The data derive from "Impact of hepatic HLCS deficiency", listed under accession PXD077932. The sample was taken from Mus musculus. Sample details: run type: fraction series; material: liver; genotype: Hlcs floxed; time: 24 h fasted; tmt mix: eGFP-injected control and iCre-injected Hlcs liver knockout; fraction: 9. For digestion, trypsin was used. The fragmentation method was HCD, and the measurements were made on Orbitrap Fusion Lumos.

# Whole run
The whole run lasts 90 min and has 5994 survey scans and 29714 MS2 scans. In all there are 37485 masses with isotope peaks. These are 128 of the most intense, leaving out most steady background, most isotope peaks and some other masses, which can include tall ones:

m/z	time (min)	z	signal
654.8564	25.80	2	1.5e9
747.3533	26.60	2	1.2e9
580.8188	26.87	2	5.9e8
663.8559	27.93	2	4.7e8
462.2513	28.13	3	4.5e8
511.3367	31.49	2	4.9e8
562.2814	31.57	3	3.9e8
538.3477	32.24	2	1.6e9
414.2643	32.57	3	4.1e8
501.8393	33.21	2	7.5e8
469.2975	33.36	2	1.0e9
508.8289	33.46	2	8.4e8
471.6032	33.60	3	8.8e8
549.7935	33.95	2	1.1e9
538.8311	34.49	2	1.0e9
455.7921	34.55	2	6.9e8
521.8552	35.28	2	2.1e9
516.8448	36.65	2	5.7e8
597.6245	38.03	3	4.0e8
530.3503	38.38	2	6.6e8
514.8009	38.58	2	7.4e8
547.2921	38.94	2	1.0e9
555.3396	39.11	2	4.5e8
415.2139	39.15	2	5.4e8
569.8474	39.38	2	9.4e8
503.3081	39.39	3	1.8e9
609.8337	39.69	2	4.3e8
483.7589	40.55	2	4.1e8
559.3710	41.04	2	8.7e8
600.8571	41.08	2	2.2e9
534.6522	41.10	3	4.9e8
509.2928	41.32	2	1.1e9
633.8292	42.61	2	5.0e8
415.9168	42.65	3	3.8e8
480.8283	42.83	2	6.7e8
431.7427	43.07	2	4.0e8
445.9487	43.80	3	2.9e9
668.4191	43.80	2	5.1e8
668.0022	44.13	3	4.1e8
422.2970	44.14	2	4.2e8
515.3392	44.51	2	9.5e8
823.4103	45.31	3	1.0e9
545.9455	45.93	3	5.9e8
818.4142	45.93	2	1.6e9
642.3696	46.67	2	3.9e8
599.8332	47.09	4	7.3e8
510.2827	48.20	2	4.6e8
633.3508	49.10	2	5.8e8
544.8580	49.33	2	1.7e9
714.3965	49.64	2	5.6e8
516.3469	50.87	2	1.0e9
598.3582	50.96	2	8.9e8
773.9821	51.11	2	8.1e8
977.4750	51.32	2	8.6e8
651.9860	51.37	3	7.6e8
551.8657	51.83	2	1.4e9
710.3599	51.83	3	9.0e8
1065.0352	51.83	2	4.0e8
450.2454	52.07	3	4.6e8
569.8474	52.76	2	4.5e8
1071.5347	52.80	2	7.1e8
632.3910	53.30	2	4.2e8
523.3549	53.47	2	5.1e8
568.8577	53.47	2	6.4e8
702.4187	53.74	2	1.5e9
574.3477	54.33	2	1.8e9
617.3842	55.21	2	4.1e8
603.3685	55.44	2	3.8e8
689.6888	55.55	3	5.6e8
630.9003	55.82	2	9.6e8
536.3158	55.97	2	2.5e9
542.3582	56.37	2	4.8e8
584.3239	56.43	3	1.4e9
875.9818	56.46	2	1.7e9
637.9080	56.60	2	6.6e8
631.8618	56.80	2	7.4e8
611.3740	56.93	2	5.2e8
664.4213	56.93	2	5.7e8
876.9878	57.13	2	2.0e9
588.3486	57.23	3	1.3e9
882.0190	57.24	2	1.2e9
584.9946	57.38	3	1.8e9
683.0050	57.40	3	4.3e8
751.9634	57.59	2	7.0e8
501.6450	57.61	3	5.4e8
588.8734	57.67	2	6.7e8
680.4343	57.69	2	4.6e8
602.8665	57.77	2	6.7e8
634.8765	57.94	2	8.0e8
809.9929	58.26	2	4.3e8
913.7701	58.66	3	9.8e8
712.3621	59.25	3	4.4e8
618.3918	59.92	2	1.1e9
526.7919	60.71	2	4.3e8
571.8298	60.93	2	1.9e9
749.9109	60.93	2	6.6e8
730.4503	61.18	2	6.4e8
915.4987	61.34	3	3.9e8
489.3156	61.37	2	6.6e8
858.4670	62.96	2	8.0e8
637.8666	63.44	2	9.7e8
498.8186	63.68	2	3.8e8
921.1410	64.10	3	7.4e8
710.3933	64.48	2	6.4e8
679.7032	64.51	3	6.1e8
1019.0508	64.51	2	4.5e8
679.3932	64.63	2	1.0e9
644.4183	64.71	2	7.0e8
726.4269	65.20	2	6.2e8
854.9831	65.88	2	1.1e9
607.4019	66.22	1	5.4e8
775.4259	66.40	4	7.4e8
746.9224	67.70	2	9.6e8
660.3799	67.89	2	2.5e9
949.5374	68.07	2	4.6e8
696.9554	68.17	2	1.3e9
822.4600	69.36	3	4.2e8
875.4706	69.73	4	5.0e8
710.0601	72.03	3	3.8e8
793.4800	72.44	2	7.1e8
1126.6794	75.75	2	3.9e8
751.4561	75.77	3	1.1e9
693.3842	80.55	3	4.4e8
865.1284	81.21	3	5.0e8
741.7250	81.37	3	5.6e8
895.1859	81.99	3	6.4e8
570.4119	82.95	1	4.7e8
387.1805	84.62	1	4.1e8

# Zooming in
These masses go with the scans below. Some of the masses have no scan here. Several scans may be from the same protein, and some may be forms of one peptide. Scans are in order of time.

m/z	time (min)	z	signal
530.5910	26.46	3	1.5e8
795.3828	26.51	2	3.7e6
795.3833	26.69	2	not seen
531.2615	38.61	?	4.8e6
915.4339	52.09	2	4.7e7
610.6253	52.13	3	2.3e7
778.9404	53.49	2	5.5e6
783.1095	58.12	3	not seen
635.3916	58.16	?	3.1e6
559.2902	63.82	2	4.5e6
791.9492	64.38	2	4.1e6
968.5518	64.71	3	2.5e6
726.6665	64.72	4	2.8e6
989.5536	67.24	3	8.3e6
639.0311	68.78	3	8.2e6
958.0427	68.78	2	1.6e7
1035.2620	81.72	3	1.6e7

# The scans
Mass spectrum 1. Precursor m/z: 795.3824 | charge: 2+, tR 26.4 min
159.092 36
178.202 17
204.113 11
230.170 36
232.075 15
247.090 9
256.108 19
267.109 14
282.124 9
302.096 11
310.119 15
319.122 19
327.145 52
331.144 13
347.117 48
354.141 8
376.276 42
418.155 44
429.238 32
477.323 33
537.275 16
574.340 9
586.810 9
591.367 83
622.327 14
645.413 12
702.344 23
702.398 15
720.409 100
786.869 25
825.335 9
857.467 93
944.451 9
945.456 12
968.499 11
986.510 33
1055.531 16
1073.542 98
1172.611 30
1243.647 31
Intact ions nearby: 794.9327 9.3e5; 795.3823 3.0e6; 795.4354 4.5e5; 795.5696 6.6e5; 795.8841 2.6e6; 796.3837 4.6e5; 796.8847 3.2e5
Candidates, best first:
- WC[Carbamidomethyl]AVSEHENTK[TMT6plex]	very strong, 99%
Source protein: Serotransferrin (Tf, Q921I1)
Assigned peaks: 159.092 = Imm-W, 230.170 = intact tag, 232.075 = internal C[Carbamidomethyl]A, 267.109 = internal EH, 319.122 = a2+, 331.144 = internal C[Carbamidomethyl]AV, 347.117 = b2+, 354.141 = internal SEH, 376.276 = y1+, 418.155 = b3+, 429.238 = y5++, 477.323 = y2+, 537.275 = y7++, 574.340 = y3-NH3+, 586.810 = y8++, 591.367 = y3+, 622.327 = y9++, 702.344 = y10++, 702.398 = y4-H2O+, 720.409 = y4+, 786.869 = precursor-NH3++, 857.467 = y5+, 968.499 = y6-H2O+, 986.510 = y6+, 1055.531 = y7-H2O+, 1073.542 = y7+, 1172.611 = y8+, 1243.647 = y9+

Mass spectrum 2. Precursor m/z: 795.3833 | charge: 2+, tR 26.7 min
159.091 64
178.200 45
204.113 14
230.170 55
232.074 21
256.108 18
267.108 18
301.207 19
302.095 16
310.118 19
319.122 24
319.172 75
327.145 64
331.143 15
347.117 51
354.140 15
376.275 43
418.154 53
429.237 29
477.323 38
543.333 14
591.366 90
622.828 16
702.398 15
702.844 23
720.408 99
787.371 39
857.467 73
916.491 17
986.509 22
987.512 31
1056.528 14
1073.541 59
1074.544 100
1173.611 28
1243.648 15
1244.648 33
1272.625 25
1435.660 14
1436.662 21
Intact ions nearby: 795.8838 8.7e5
The same precursor as scan 1 and at about the same time. Shared peaks include scan 1's y2+, y3+, y4+, y5+, y5++, y6+, y7+ and y9+.
Candidates, best first:
- WC[Carbamidomethyl]AVSEHENTK[TMT6plex]	very strong, 99%
Source protein: Serotransferrin (Tf, Q921I1)
Assigned peaks: 159.091 = Imm-W, 230.170 = intact tag, 232.074 = internal C[Carbamidomethyl]A, 267.108 = internal EH, 319.122 = a2+, 331.143 = internal C[Carbamidomethyl]AV, 347.117 = b2+, 354.140 = internal SEH, 376.275 = y1+, 418.154 = b3+, 429.237 = y5++, 477.323 = y2+, 591.366 = y3+, 702.398 = y4-H2O+, 720.408 = y4+, 857.467 = y5+, 986.509 = y6+, 1073.541 = y7+, 1243.648 = y9+

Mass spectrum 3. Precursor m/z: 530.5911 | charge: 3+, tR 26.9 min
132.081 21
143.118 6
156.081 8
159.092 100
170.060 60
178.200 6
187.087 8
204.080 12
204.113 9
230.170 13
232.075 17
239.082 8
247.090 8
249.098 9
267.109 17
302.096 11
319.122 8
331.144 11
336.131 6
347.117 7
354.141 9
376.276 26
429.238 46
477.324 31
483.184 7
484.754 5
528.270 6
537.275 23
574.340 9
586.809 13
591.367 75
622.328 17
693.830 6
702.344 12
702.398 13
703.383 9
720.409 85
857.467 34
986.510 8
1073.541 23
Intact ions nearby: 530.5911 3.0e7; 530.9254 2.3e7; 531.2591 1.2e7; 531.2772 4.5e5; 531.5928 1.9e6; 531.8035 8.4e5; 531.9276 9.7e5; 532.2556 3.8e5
The same neutral mass as scan 2, at another charge and at about the same time. Shared peaks include scan 2's y1+, y2+, y3+, y4+, y5+, y5++, y6+ and y7+.
Candidates, best first:
- WC[Carbamidomethyl]AVSEHENTK[TMT6plex]	very strong, 99%
Source protein: Serotransferrin (Tf, Q921I1)
Assigned peaks: 159.092 = Imm-W, 204.080 = internal C[Carbamidomethyl]A-CO, 230.170 = intact tag, 232.075 = internal C[Carbamidomethyl]A, 249.098 = internal EH-H2O, 267.109 = internal EH, 319.122 = a2+, 331.144 = internal C[Carbamidomethyl]AV, 336.131 = internal SEH-H2O, 347.117 = b2+, 354.141 = internal SEH, 376.276 = y1+, 429.238 = y5++, 477.324 = y2+, 483.184 = internal SEHE, 484.754 = y6-H2O++, 528.270 = y7-H2O++, 537.275 = y7++, 574.340 = y3-NH3+, 586.809 = y8++, 591.367 = y3+, 622.328 = y9++, 693.830 = y10-NH3++, 702.344 = y10++, 702.398 = y4-H2O+, 703.383 = y4-NH3+, 720.409 = y4+, 857.467 = y5+, 986.510 = y6+, 1073.541 = y7+

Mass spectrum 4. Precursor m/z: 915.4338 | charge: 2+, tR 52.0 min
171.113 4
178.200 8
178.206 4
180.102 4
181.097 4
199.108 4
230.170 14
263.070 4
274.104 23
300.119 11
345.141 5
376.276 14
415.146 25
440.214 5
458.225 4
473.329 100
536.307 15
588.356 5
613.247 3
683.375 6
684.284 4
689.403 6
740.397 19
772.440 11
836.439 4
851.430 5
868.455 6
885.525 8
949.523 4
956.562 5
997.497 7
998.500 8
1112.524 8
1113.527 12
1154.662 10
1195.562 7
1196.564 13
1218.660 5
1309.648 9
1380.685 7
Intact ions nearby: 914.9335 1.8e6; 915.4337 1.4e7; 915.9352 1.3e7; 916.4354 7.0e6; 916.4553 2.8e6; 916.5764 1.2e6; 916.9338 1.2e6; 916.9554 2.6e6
Candidates, best first:
- TGDIALM[Oxidation]DEQGFC[Carbamidomethyl]K[TMT6plex]	very strong, 98%
Source protein: Medium-chain acyl-CoA ligase ACSF2, mitochondrial (Acsf2, Q8VCW8)
Assigned peaks: 230.170 = intact tag, 274.104 = b3+, 376.276 = y1+, 440.214 = b5-H2O+, 458.225 = b5+, 536.307 = y2+, 683.375 = y3+, 740.397 = y4+, 851.430 = y5-NH3+, 868.455 = y5+, 997.497 = y6+, 998.500 = y6+ isotope, 1112.524 = y7+, 1195.562 = y8-CH4SO+

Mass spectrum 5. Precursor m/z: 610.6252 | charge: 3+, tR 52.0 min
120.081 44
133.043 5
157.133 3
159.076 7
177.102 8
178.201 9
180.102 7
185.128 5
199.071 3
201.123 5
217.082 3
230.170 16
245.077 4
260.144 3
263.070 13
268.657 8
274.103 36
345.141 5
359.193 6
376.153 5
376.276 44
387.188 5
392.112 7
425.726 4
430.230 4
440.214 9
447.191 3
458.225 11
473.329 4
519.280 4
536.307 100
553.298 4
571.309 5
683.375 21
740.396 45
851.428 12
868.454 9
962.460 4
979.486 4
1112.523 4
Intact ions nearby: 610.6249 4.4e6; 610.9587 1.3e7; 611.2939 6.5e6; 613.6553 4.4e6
The same neutral mass as scan 4, at another charge and at about the same time. Shared peaks include that scan's b3+, b5+, y1+, y2+, y3+, y4+, y5+ and y7+.
Candidates, best first:
- TGDIALM[Oxidation]DEQGFC[Carbamidomethyl]K[TMT6plex]	very strong, 99%
Source protein: Medium-chain acyl-CoA ligase ACSF2, mitochondrial (Acsf2, Q8VCW8)
Assigned peaks: 120.081 = Imm-F, 133.043 = Imm-C(cam), 157.133 = internal IA-CO, 159.076 = b2+, 185.128 = internal IA, 217.082 = internal DE-CO, 230.170 = intact tag, 245.077 = internal DE, 260.144 = y2-NH3++, 263.070 = internal M[Oxidation]D, 268.657 = y2++, 274.103 = b3+, 359.193 = a4+, 376.153 = internal LM[Oxidation]D, 376.276 = y1+, 387.188 = b4+, 392.112 = internal M[Oxidation]DE, 430.230 = a5+, 440.214 = b5-H2O+, 447.191 = internal ALM[Oxidation]D, 458.225 = b5+, 519.280 = y2-NH3+, 536.307 = y2+, 553.298 = b6-H2O+, 571.309 = b6+, 683.375 = y3+, 740.396 = y4+, 851.428 = y5-NH3+, 868.454 = y5+, 979.486 = y6-H2O+, 1112.523 = y7+

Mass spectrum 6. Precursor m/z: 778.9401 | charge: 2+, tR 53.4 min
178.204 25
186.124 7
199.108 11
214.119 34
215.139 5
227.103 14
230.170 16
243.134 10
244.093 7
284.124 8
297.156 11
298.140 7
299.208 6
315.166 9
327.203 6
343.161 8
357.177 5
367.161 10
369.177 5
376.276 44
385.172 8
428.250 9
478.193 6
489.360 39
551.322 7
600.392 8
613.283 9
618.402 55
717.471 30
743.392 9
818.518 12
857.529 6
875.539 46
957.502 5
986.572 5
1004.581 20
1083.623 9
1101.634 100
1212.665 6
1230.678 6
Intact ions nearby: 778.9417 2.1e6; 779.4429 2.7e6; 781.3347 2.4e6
Candidates, best first:
- GGVLEPEGTVEIK[TMT6plex]	very strong, 99%
Source protein: Acetyl-CoA carboxylase 2 (Acacb, E9Q4Z2)
Assigned peaks: 186.124 = a3+, 199.108 = internal EP-CO, 214.119 = b3+, 215.139 = internal LE-CO, 227.103 = internal EP, 230.170 = intact tag, 243.134 = internal LE, 284.124 = internal PEG, 299.208 = a4+, 327.203 = b4+, 376.276 = y1+, 385.172 = internal PEGT, 489.360 = y2+, 551.322 = y8++, 600.392 = y3-H2O+, 613.283 = internal PEGTVE, 618.402 = y3+, 717.471 = y4+, 818.518 = y5+, 857.529 = y6-H2O+, 875.539 = y6+, 986.572 = y7-H2O+, 1004.581 = y7+, 1083.623 = y8-H2O+, 1101.634 = y8+, 1212.665 = y9-H2O+, 1230.678 = y9+

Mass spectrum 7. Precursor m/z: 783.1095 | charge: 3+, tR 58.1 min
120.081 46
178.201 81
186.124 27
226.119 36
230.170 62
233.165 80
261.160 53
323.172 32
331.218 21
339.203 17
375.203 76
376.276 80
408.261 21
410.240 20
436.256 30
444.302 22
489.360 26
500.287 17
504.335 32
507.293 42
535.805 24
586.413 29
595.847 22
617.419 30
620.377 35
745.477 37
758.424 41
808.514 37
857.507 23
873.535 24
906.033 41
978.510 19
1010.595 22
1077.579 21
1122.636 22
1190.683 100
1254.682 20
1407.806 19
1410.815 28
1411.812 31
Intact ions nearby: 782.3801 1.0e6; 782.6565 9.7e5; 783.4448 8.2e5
Candidates, best first:
- FINVPPQIALPM[Oxidation]HQQLQK[TMT6plex]	strong, 95%
Source protein: BRCA2 and CDKN1A-interacting protein (Bccip, Q9CWI3)
Assigned peaks: 120.081 = Imm-F, 226.119 = internal PQ, 230.170 = intact tag, 233.165 = a2+, 261.160 = b2+, 323.172 = internal PPQ, 339.203 = internal PQI, 375.203 = b3+, 376.276 = y1+, 410.240 = internal PQIA, 436.256 = internal PPQI, 504.335 = y2+, 507.293 = internal PPQIA, 617.419 = y3+, 620.377 = internal PPQIAL, 745.477 = y4+, 873.535 = y5+, 1010.595 = y6+, 1190.683 = b11+, 1254.682 = y8+

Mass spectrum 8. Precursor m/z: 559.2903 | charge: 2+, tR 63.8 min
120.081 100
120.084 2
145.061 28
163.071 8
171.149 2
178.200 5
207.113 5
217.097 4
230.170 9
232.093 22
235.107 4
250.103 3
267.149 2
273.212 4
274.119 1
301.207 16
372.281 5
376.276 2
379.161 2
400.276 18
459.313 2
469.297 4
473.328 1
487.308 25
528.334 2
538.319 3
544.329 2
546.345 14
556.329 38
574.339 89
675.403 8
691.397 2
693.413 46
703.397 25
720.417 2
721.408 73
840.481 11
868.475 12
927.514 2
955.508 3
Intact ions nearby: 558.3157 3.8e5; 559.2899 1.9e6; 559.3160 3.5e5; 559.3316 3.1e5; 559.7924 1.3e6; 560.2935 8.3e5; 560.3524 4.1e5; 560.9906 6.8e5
Candidates, best first:
- [TMT6plex]-AVSSFFSGS	very strong, 99%
Source protein: Serotransferrin (Tf, Q921I1)
Assigned peaks: 120.081 = Imm-F, 145.061 = y2-H2O+, 163.071 = y2+, 207.113 = internal SF-CO, 217.097 = internal SF-H2O, 230.170 = intact tag, 232.093 = y3-H2O+, 235.107 = internal SF, 250.103 = y3+, 273.212 = a1+, 301.207 = b1+, 372.281 = a2+, 379.161 = y4-H2O+, 400.276 = b2+, 459.313 = a3+, 469.297 = b3-H2O+, 487.308 = b3+, 546.345 = a4+, 556.329 = b4-H2O+, 574.339 = b4+, 693.413 = a5+, 703.397 = b5-H2O+, 721.408 = b5+, 840.481 = a6+, 868.475 = b6+, 927.514 = a7+, 955.508 = b7+

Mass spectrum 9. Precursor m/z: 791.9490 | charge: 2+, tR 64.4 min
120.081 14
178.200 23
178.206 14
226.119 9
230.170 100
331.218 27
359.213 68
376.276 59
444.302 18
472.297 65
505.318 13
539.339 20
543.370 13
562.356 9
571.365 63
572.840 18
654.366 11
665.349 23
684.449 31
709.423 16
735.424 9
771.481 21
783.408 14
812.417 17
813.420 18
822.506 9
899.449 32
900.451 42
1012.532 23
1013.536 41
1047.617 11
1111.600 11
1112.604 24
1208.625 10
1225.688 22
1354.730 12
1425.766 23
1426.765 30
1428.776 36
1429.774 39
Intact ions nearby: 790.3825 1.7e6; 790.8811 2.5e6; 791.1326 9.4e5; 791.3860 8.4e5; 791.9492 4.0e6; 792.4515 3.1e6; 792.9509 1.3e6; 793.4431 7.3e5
Candidates, best first:
- [TMT6plex]-ELVLSFC[Carbamidomethyl]EK[TMT6plex]	very strong, 99%
Source protein: BRCA2 and CDKN1A-interacting protein (Bccip, Q9CWI3)
Assigned peaks: 120.081 = Imm-F, 230.170 = intact tag, 331.218 = a1+, 359.213 = b1+, 376.276 = y1+, 444.302 = a2+, 472.297 = b2+, 505.318 = y2+, 543.370 = a3+, 571.365 = b3+, 665.349 = y3+, 684.449 = b4+, 771.481 = b5+, 812.417 = y4+, 899.449 = y5+, 1012.532 = y6+, 1111.600 = y7+

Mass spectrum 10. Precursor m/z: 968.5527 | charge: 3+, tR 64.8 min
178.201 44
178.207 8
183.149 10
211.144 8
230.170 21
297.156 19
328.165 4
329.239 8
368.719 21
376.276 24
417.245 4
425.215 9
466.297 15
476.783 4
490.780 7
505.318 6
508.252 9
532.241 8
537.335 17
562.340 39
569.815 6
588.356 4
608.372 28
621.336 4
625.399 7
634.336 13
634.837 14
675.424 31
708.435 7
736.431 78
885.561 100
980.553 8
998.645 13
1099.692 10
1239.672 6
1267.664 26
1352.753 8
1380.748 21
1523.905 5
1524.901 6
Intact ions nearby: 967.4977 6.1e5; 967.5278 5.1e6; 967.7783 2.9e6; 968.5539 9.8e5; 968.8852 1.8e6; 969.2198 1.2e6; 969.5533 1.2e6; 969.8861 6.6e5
Candidates, best first:
- [TMT6plex]-VHAAQPFTGELPAQQTLPILGEK[TMT6plex]	very strong, 99%
Source protein: Acetyl-CoA carboxylase 2 (Acacb, E9Q4Z2)
Assigned peaks: 183.149 = internal LP-CO, 211.144 = internal LP, 230.170 = intact tag, 297.156 = internal AQP, 329.239 = b1+, 368.719 = b5++, 376.276 = y1+, 417.245 = b6++, 425.215 = internal PAQQ, 466.297 = b2+, 490.780 = b7++, 505.318 = y2+, 532.241 = internal PFTGE, 537.335 = b3+, 562.340 = y3+, 569.815 = b9++, 608.372 = b4+, 634.336 = b10++, 634.837 = b10++ isotope, 675.424 = y4+, 708.435 = a5+, 736.431 = b5+, 885.561 = y6+, 980.553 = b7+, 998.645 = y7+, 1099.692 = y8+, 1239.672 = a10+, 1267.664 = b10+, 1352.753 = a11+, 1380.748 = b11+, 1523.905 = y12+, 1524.901 = y12+ isotope

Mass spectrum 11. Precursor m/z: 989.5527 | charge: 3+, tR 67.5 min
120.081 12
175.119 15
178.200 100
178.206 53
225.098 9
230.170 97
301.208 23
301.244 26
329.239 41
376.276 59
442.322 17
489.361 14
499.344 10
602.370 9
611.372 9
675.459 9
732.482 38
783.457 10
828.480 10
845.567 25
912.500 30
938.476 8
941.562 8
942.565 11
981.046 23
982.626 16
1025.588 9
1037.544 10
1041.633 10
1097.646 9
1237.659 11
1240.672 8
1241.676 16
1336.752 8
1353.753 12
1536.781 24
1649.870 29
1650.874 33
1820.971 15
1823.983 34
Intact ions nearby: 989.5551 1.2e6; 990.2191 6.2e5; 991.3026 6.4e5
Candidates, best first:
- [TMT6plex]-APVNTAELTNLLM[Oxidation]QQN[Deamidated]HIGSVIK[TMT6plex]	strong, 85%
Source protein: BRCA2 and CDKN1A-interacting protein (Bccip, Q9CWI3)
Assigned peaks: 230.170 = intact tag, 301.208 = b1+, 376.276 = y1+, 489.361 = y2+, 611.372 = b4+, 675.459 = y4+, 732.482 = y5+, 783.457 = b6+, 845.567 = y6+, 912.500 = b7+, 982.626 = y7+, 1025.588 = b8+, 1097.646 = y8+, 1240.672 = b10+, 1353.753 = b11+, 1823.983 = y14-NH3+

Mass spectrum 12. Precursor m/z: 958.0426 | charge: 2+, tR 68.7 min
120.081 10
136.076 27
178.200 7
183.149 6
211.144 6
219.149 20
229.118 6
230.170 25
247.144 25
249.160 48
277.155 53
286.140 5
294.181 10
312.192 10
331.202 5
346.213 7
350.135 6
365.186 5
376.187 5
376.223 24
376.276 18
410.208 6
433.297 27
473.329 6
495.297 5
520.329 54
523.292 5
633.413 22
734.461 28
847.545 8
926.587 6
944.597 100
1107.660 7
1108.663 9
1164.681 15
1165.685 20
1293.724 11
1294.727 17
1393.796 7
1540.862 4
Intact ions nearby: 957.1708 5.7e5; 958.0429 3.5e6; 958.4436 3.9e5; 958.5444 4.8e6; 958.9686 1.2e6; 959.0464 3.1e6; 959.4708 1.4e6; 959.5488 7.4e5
Candidates, best first:
- YIVFVEGYPLTISGK[TMT6plex]	very strong, 99%
Source protein: Medium-chain acyl-CoA ligase ACSF2, mitochondrial (Acsf2, Q8VCW8)
Assigned peaks: 120.081 = Imm-F, 136.076 = Imm-Y, 183.149 = internal PL-CO, 211.144 = internal PL, 219.149 = internal VF-CO, 229.118 = internal VE, 230.170 = intact tag, 247.144 = internal VF, 249.160 = a2+, 277.155 = b2+, 286.140 = internal VEG, 294.181 = internal PLT-H2O, 312.192 = internal PLT, 346.213 = internal VFV, 350.135 = internal EGY, 376.187 = internal FVE, 376.223 = b3+, 376.276 = y1+, 433.297 = y2+, 495.297 = a4+, 520.329 = y3+, 523.292 = b4+, 633.413 = y4+, 734.461 = y5+, 847.545 = y6+, 926.587 = y7-H2O+, 944.597 = y7+, 1107.660 = y8+, 1108.663 = y8+ isotope, 1164.681 = y9+, 1165.685 = y9+ isotope, 1293.724 = y10+, 1294.727 = y10+ isotope

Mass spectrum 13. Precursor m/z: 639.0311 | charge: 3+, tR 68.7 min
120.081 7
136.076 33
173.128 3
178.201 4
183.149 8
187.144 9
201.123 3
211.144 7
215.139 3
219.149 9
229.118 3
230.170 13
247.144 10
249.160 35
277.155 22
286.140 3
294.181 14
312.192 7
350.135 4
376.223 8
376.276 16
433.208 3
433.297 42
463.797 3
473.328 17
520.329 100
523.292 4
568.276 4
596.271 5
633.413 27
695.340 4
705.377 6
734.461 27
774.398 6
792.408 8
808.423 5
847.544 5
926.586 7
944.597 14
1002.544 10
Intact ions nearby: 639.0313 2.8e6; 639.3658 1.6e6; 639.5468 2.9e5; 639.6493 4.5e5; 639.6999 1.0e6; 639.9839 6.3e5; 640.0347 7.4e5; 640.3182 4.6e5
The same neutral mass as scan 12, at another charge and at about the same time. Shared peaks include scan 12's b4+, y1+, y2+, y3+, y4+, y5+, y6+ and y7+.
Candidates, best first:
- YIVFVEGYPLTISGK[TMT6plex]	very strong, 99%
Source protein: Medium-chain acyl-CoA ligase ACSF2, mitochondrial (Acsf2, Q8VCW8)
Assigned peaks: 120.081 = Imm-F, 136.076 = Imm-Y, 173.128 = internal IS-CO, 183.149 = internal PL-CO, 187.144 = internal LT-CO, 201.123 = internal IS, 211.144 = internal PL, 215.139 = internal LT, 219.149 = internal VF-CO, 229.118 = internal VE, 230.170 = intact tag, 247.144 = internal VF, 249.160 = a2+, 277.155 = b2+, 286.140 = internal VEG, 294.181 = internal PLT-H2O, 312.192 = internal PLT, 350.135 = internal EGY, 376.223 = b3+, 376.276 = y1+, 433.208 = internal FVEG, 433.297 = y2+, 463.797 = y7-H2O++, 520.329 = y3+, 523.292 = b4+, 633.413 = y4+, 734.461 = y5+, 808.423 = b7+, 847.544 = y6+, 926.586 = y7-H2O+, 944.597 = y7+

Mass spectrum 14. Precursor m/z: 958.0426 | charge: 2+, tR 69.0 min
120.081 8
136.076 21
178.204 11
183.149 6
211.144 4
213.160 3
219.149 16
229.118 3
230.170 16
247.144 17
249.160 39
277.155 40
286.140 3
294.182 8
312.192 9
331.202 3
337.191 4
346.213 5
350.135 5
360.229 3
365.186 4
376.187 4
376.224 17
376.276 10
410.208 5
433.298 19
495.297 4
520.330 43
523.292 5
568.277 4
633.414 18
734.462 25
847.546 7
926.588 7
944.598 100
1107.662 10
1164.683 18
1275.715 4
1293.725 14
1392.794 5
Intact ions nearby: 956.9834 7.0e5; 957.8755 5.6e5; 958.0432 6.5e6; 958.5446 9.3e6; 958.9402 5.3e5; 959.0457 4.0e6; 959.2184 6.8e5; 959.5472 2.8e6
The same precursor as scan 12 and at about the same time. The peaks in common include that scan's y3+, y4+, y5+, y6+, y7+, y8+, y9+ and y10+.
Candidates, best first:
- YIVFVEGYPLTISGK[TMT6plex]	very strong, 99%
Source protein: Medium-chain acyl-CoA ligase ACSF2, mitochondrial (Acsf2, Q8VCW8)
Assigned peaks: 120.081 = Imm-F, 136.076 = Imm-Y, 183.149 = internal PL-CO, 211.144 = internal PL, 213.160 = internal IV, 219.149 = internal VF-CO, 229.118 = internal VE, 230.170 = intact tag, 247.144 = internal VF, 249.160 = a2+, 277.155 = b2+, 286.140 = internal VEG, 294.182 = internal PLT-H2O, 312.192 = internal PLT, 346.213 = internal VFV, 350.135 = internal EGY, 360.229 = internal IVF, 376.187 = internal FVE, 376.224 = b3+, 376.276 = y1+, 433.298 = y2+, 495.297 = a4+, 520.330 = y3+, 523.292 = b4+, 633.414 = y4+, 734.462 = y5+, 847.546 = y6+, 926.588 = y7-H2O+, 944.598 = y7+, 1107.662 = y8+, 1164.683 = y9+, 1275.715 = y10-H2O+, 1293.725 = y10+, 1392.794 = y11+

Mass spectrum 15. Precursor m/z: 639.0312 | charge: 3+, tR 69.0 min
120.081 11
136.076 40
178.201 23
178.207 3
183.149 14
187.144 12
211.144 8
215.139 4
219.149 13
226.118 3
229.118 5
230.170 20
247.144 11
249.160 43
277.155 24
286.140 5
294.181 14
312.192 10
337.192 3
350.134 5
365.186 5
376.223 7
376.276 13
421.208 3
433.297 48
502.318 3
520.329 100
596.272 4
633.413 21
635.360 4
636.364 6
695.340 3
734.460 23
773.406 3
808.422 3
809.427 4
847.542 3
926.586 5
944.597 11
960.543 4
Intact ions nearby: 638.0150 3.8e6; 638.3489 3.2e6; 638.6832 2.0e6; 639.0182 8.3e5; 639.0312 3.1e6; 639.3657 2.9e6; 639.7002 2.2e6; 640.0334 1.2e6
Same precursor as scan 13 and at about the same time. Recurring here: scan 13's b7+, y1+, y2+, y3+, y4+, y5+, y6+ and y7+.
Candidates, best first:
- YIVFVEGYPLTISGK[TMT6plex]	very strong, 99%
Source protein: Medium-chain acyl-CoA ligase ACSF2, mitochondrial (Acsf2, Q8VCW8)
Assigned peaks: 120.081 = Imm-F, 136.076 = Imm-Y, 183.149 = internal PL-CO, 187.144 = internal LT-CO, 211.144 = internal PL, 215.139 = internal LT, 219.149 = internal VF-CO, 229.118 = internal VE, 230.170 = intact tag, 247.144 = internal VF, 249.160 = a2+, 277.155 = b2+, 286.140 = internal VEG, 294.181 = internal PLT-H2O, 312.192 = internal PLT, 350.134 = internal EGY, 376.223 = b3+, 376.276 = y1+, 433.297 = y2+, 502.318 = y3-H2O+, 520.329 = y3+, 633.413 = y4+, 734.460 = y5+, 808.422 = b7+, 847.542 = y6+, 926.586 = y7-H2O+, 944.597 = y7+

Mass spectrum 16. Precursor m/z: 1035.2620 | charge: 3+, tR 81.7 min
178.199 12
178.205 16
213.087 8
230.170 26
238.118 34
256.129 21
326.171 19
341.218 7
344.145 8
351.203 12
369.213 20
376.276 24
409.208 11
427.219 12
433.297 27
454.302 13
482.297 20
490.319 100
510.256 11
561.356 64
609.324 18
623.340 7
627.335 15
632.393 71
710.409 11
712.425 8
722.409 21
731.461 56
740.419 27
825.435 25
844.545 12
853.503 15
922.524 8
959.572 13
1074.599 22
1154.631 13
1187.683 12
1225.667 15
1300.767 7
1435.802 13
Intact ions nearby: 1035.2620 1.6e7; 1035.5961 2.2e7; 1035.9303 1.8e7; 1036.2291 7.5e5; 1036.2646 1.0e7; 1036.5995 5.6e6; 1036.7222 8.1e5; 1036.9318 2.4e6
Candidates, best first:
- LPDLTTVISVDAPLPGTLLLDDIVAAGGK[TMT6plex]	strong, 95%
Source protein: Medium-chain acyl-CoA ligase ACSF2, mitochondrial (Acsf2, Q8VCW8)
Assigned peaks: 213.087 = internal PD, 230.170 = intact tag, 238.118 = internal PGT-H2O, 256.129 = internal PGT, 326.171 = b3+, 344.145 = internal LDD, 369.213 = internal LPGT, 376.276 = y1+, 427.219 = internal PDLT, 433.297 = y2+, 482.297 = internal PGTLL, 490.319 = y3+, 561.356 = y4+, 623.340 = b6-H2O+, 627.335 = internal PDLTTV, 632.393 = y5+, 712.425 = a7+, 722.409 = b7-H2O+, 731.461 = y6+, 740.419 = b7+, 844.545 = y7+, 853.503 = b8+, 922.524 = b9-H2O+, 959.572 = y8+, 1074.599 = y9+, 1154.631 = b11+, 1187.683 = y10+, 1225.667 = b12+, 1300.767 = y11+, 1435.802 = b14+

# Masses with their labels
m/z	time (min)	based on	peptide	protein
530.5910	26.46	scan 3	WC[Carbamidomethyl]AVSEHENTK[TMT6plex]	Tf
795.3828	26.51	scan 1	WC[Carbamidomethyl]AVSEHENTK[TMT6plex]	Tf
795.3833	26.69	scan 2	WC[Carbamidomethyl]AVSEHENTK[TMT6plex]	Tf
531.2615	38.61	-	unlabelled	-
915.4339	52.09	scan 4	TGDIALM[Oxidation]DEQGFC[Carbamidomethyl]K[TMT6plex]	Acsf2
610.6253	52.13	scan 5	TGDIALM[Oxidation]DEQGFC[Carbamidomethyl]K[TMT6plex]	Acsf2
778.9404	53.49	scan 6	GGVLEPEGTVEIK[TMT6plex]	Acacb
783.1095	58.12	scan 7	FINVPPQIALPM[Oxidation]HQQLQK[TMT6plex]	Bccip
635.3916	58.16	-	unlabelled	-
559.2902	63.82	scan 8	[TMT6plex]-AVSSFFSGS	Tf
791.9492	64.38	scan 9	[TMT6plex]-ELVLSFC[Carbamidomethyl]EK[TMT6plex]	Bccip
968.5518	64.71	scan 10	[TMT6plex]-VHAAQPFTGELPAQQTLPILGEK[TMT6plex]	Acacb
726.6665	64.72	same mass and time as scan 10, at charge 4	[TMT6plex]-VHAAQPFTGELPAQQTLPILGEK[TMT6plex]	Acacb
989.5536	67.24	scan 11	[TMT6plex]-APVNTAELTNLLM[Oxidation]QQN[Deamidated]HIGSVIK[TMT6plex]	Bccip
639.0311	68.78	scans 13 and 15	YIVFVEGYPLTISGK[TMT6plex]	Acsf2
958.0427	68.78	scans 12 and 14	YIVFVEGYPLTISGK[TMT6plex]	Acsf2
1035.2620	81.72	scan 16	LPDLTTVISVDAPLPGTLLLDDIVAAGGK[TMT6plex]	Acsf2

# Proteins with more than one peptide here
- Scans 1, 2, 3 and 8: 2 peptides of Serotransferrin (Tf, Q921I1). These scans cover residues 27-37 and 168-176 of its 697 residues.
- Scans 4, 5, 12, 13, 14, 15 and 16: 3 peptides of Medium-chain acyl-CoA ligase ACSF2, mitochondrial (Acsf2, Q8VCW8). These scans cover residues 210-238, 491-504 and 585-599 of its 615 residues.
- Scans 6 and 10: 2 peptides of Acetyl-CoA carboxylase 2 (Acacb, E9Q4Z2). These scans cover residues 959-981 and 2216-2228 of its 2448 residues.
- Scans 7, 9 and 11: 3 peptides of BRCA2 and CDKN1A-interacting protein (Bccip, Q9CWI3). These scans cover residues 87-109, 149-157 and 186-203 of its 316 residues.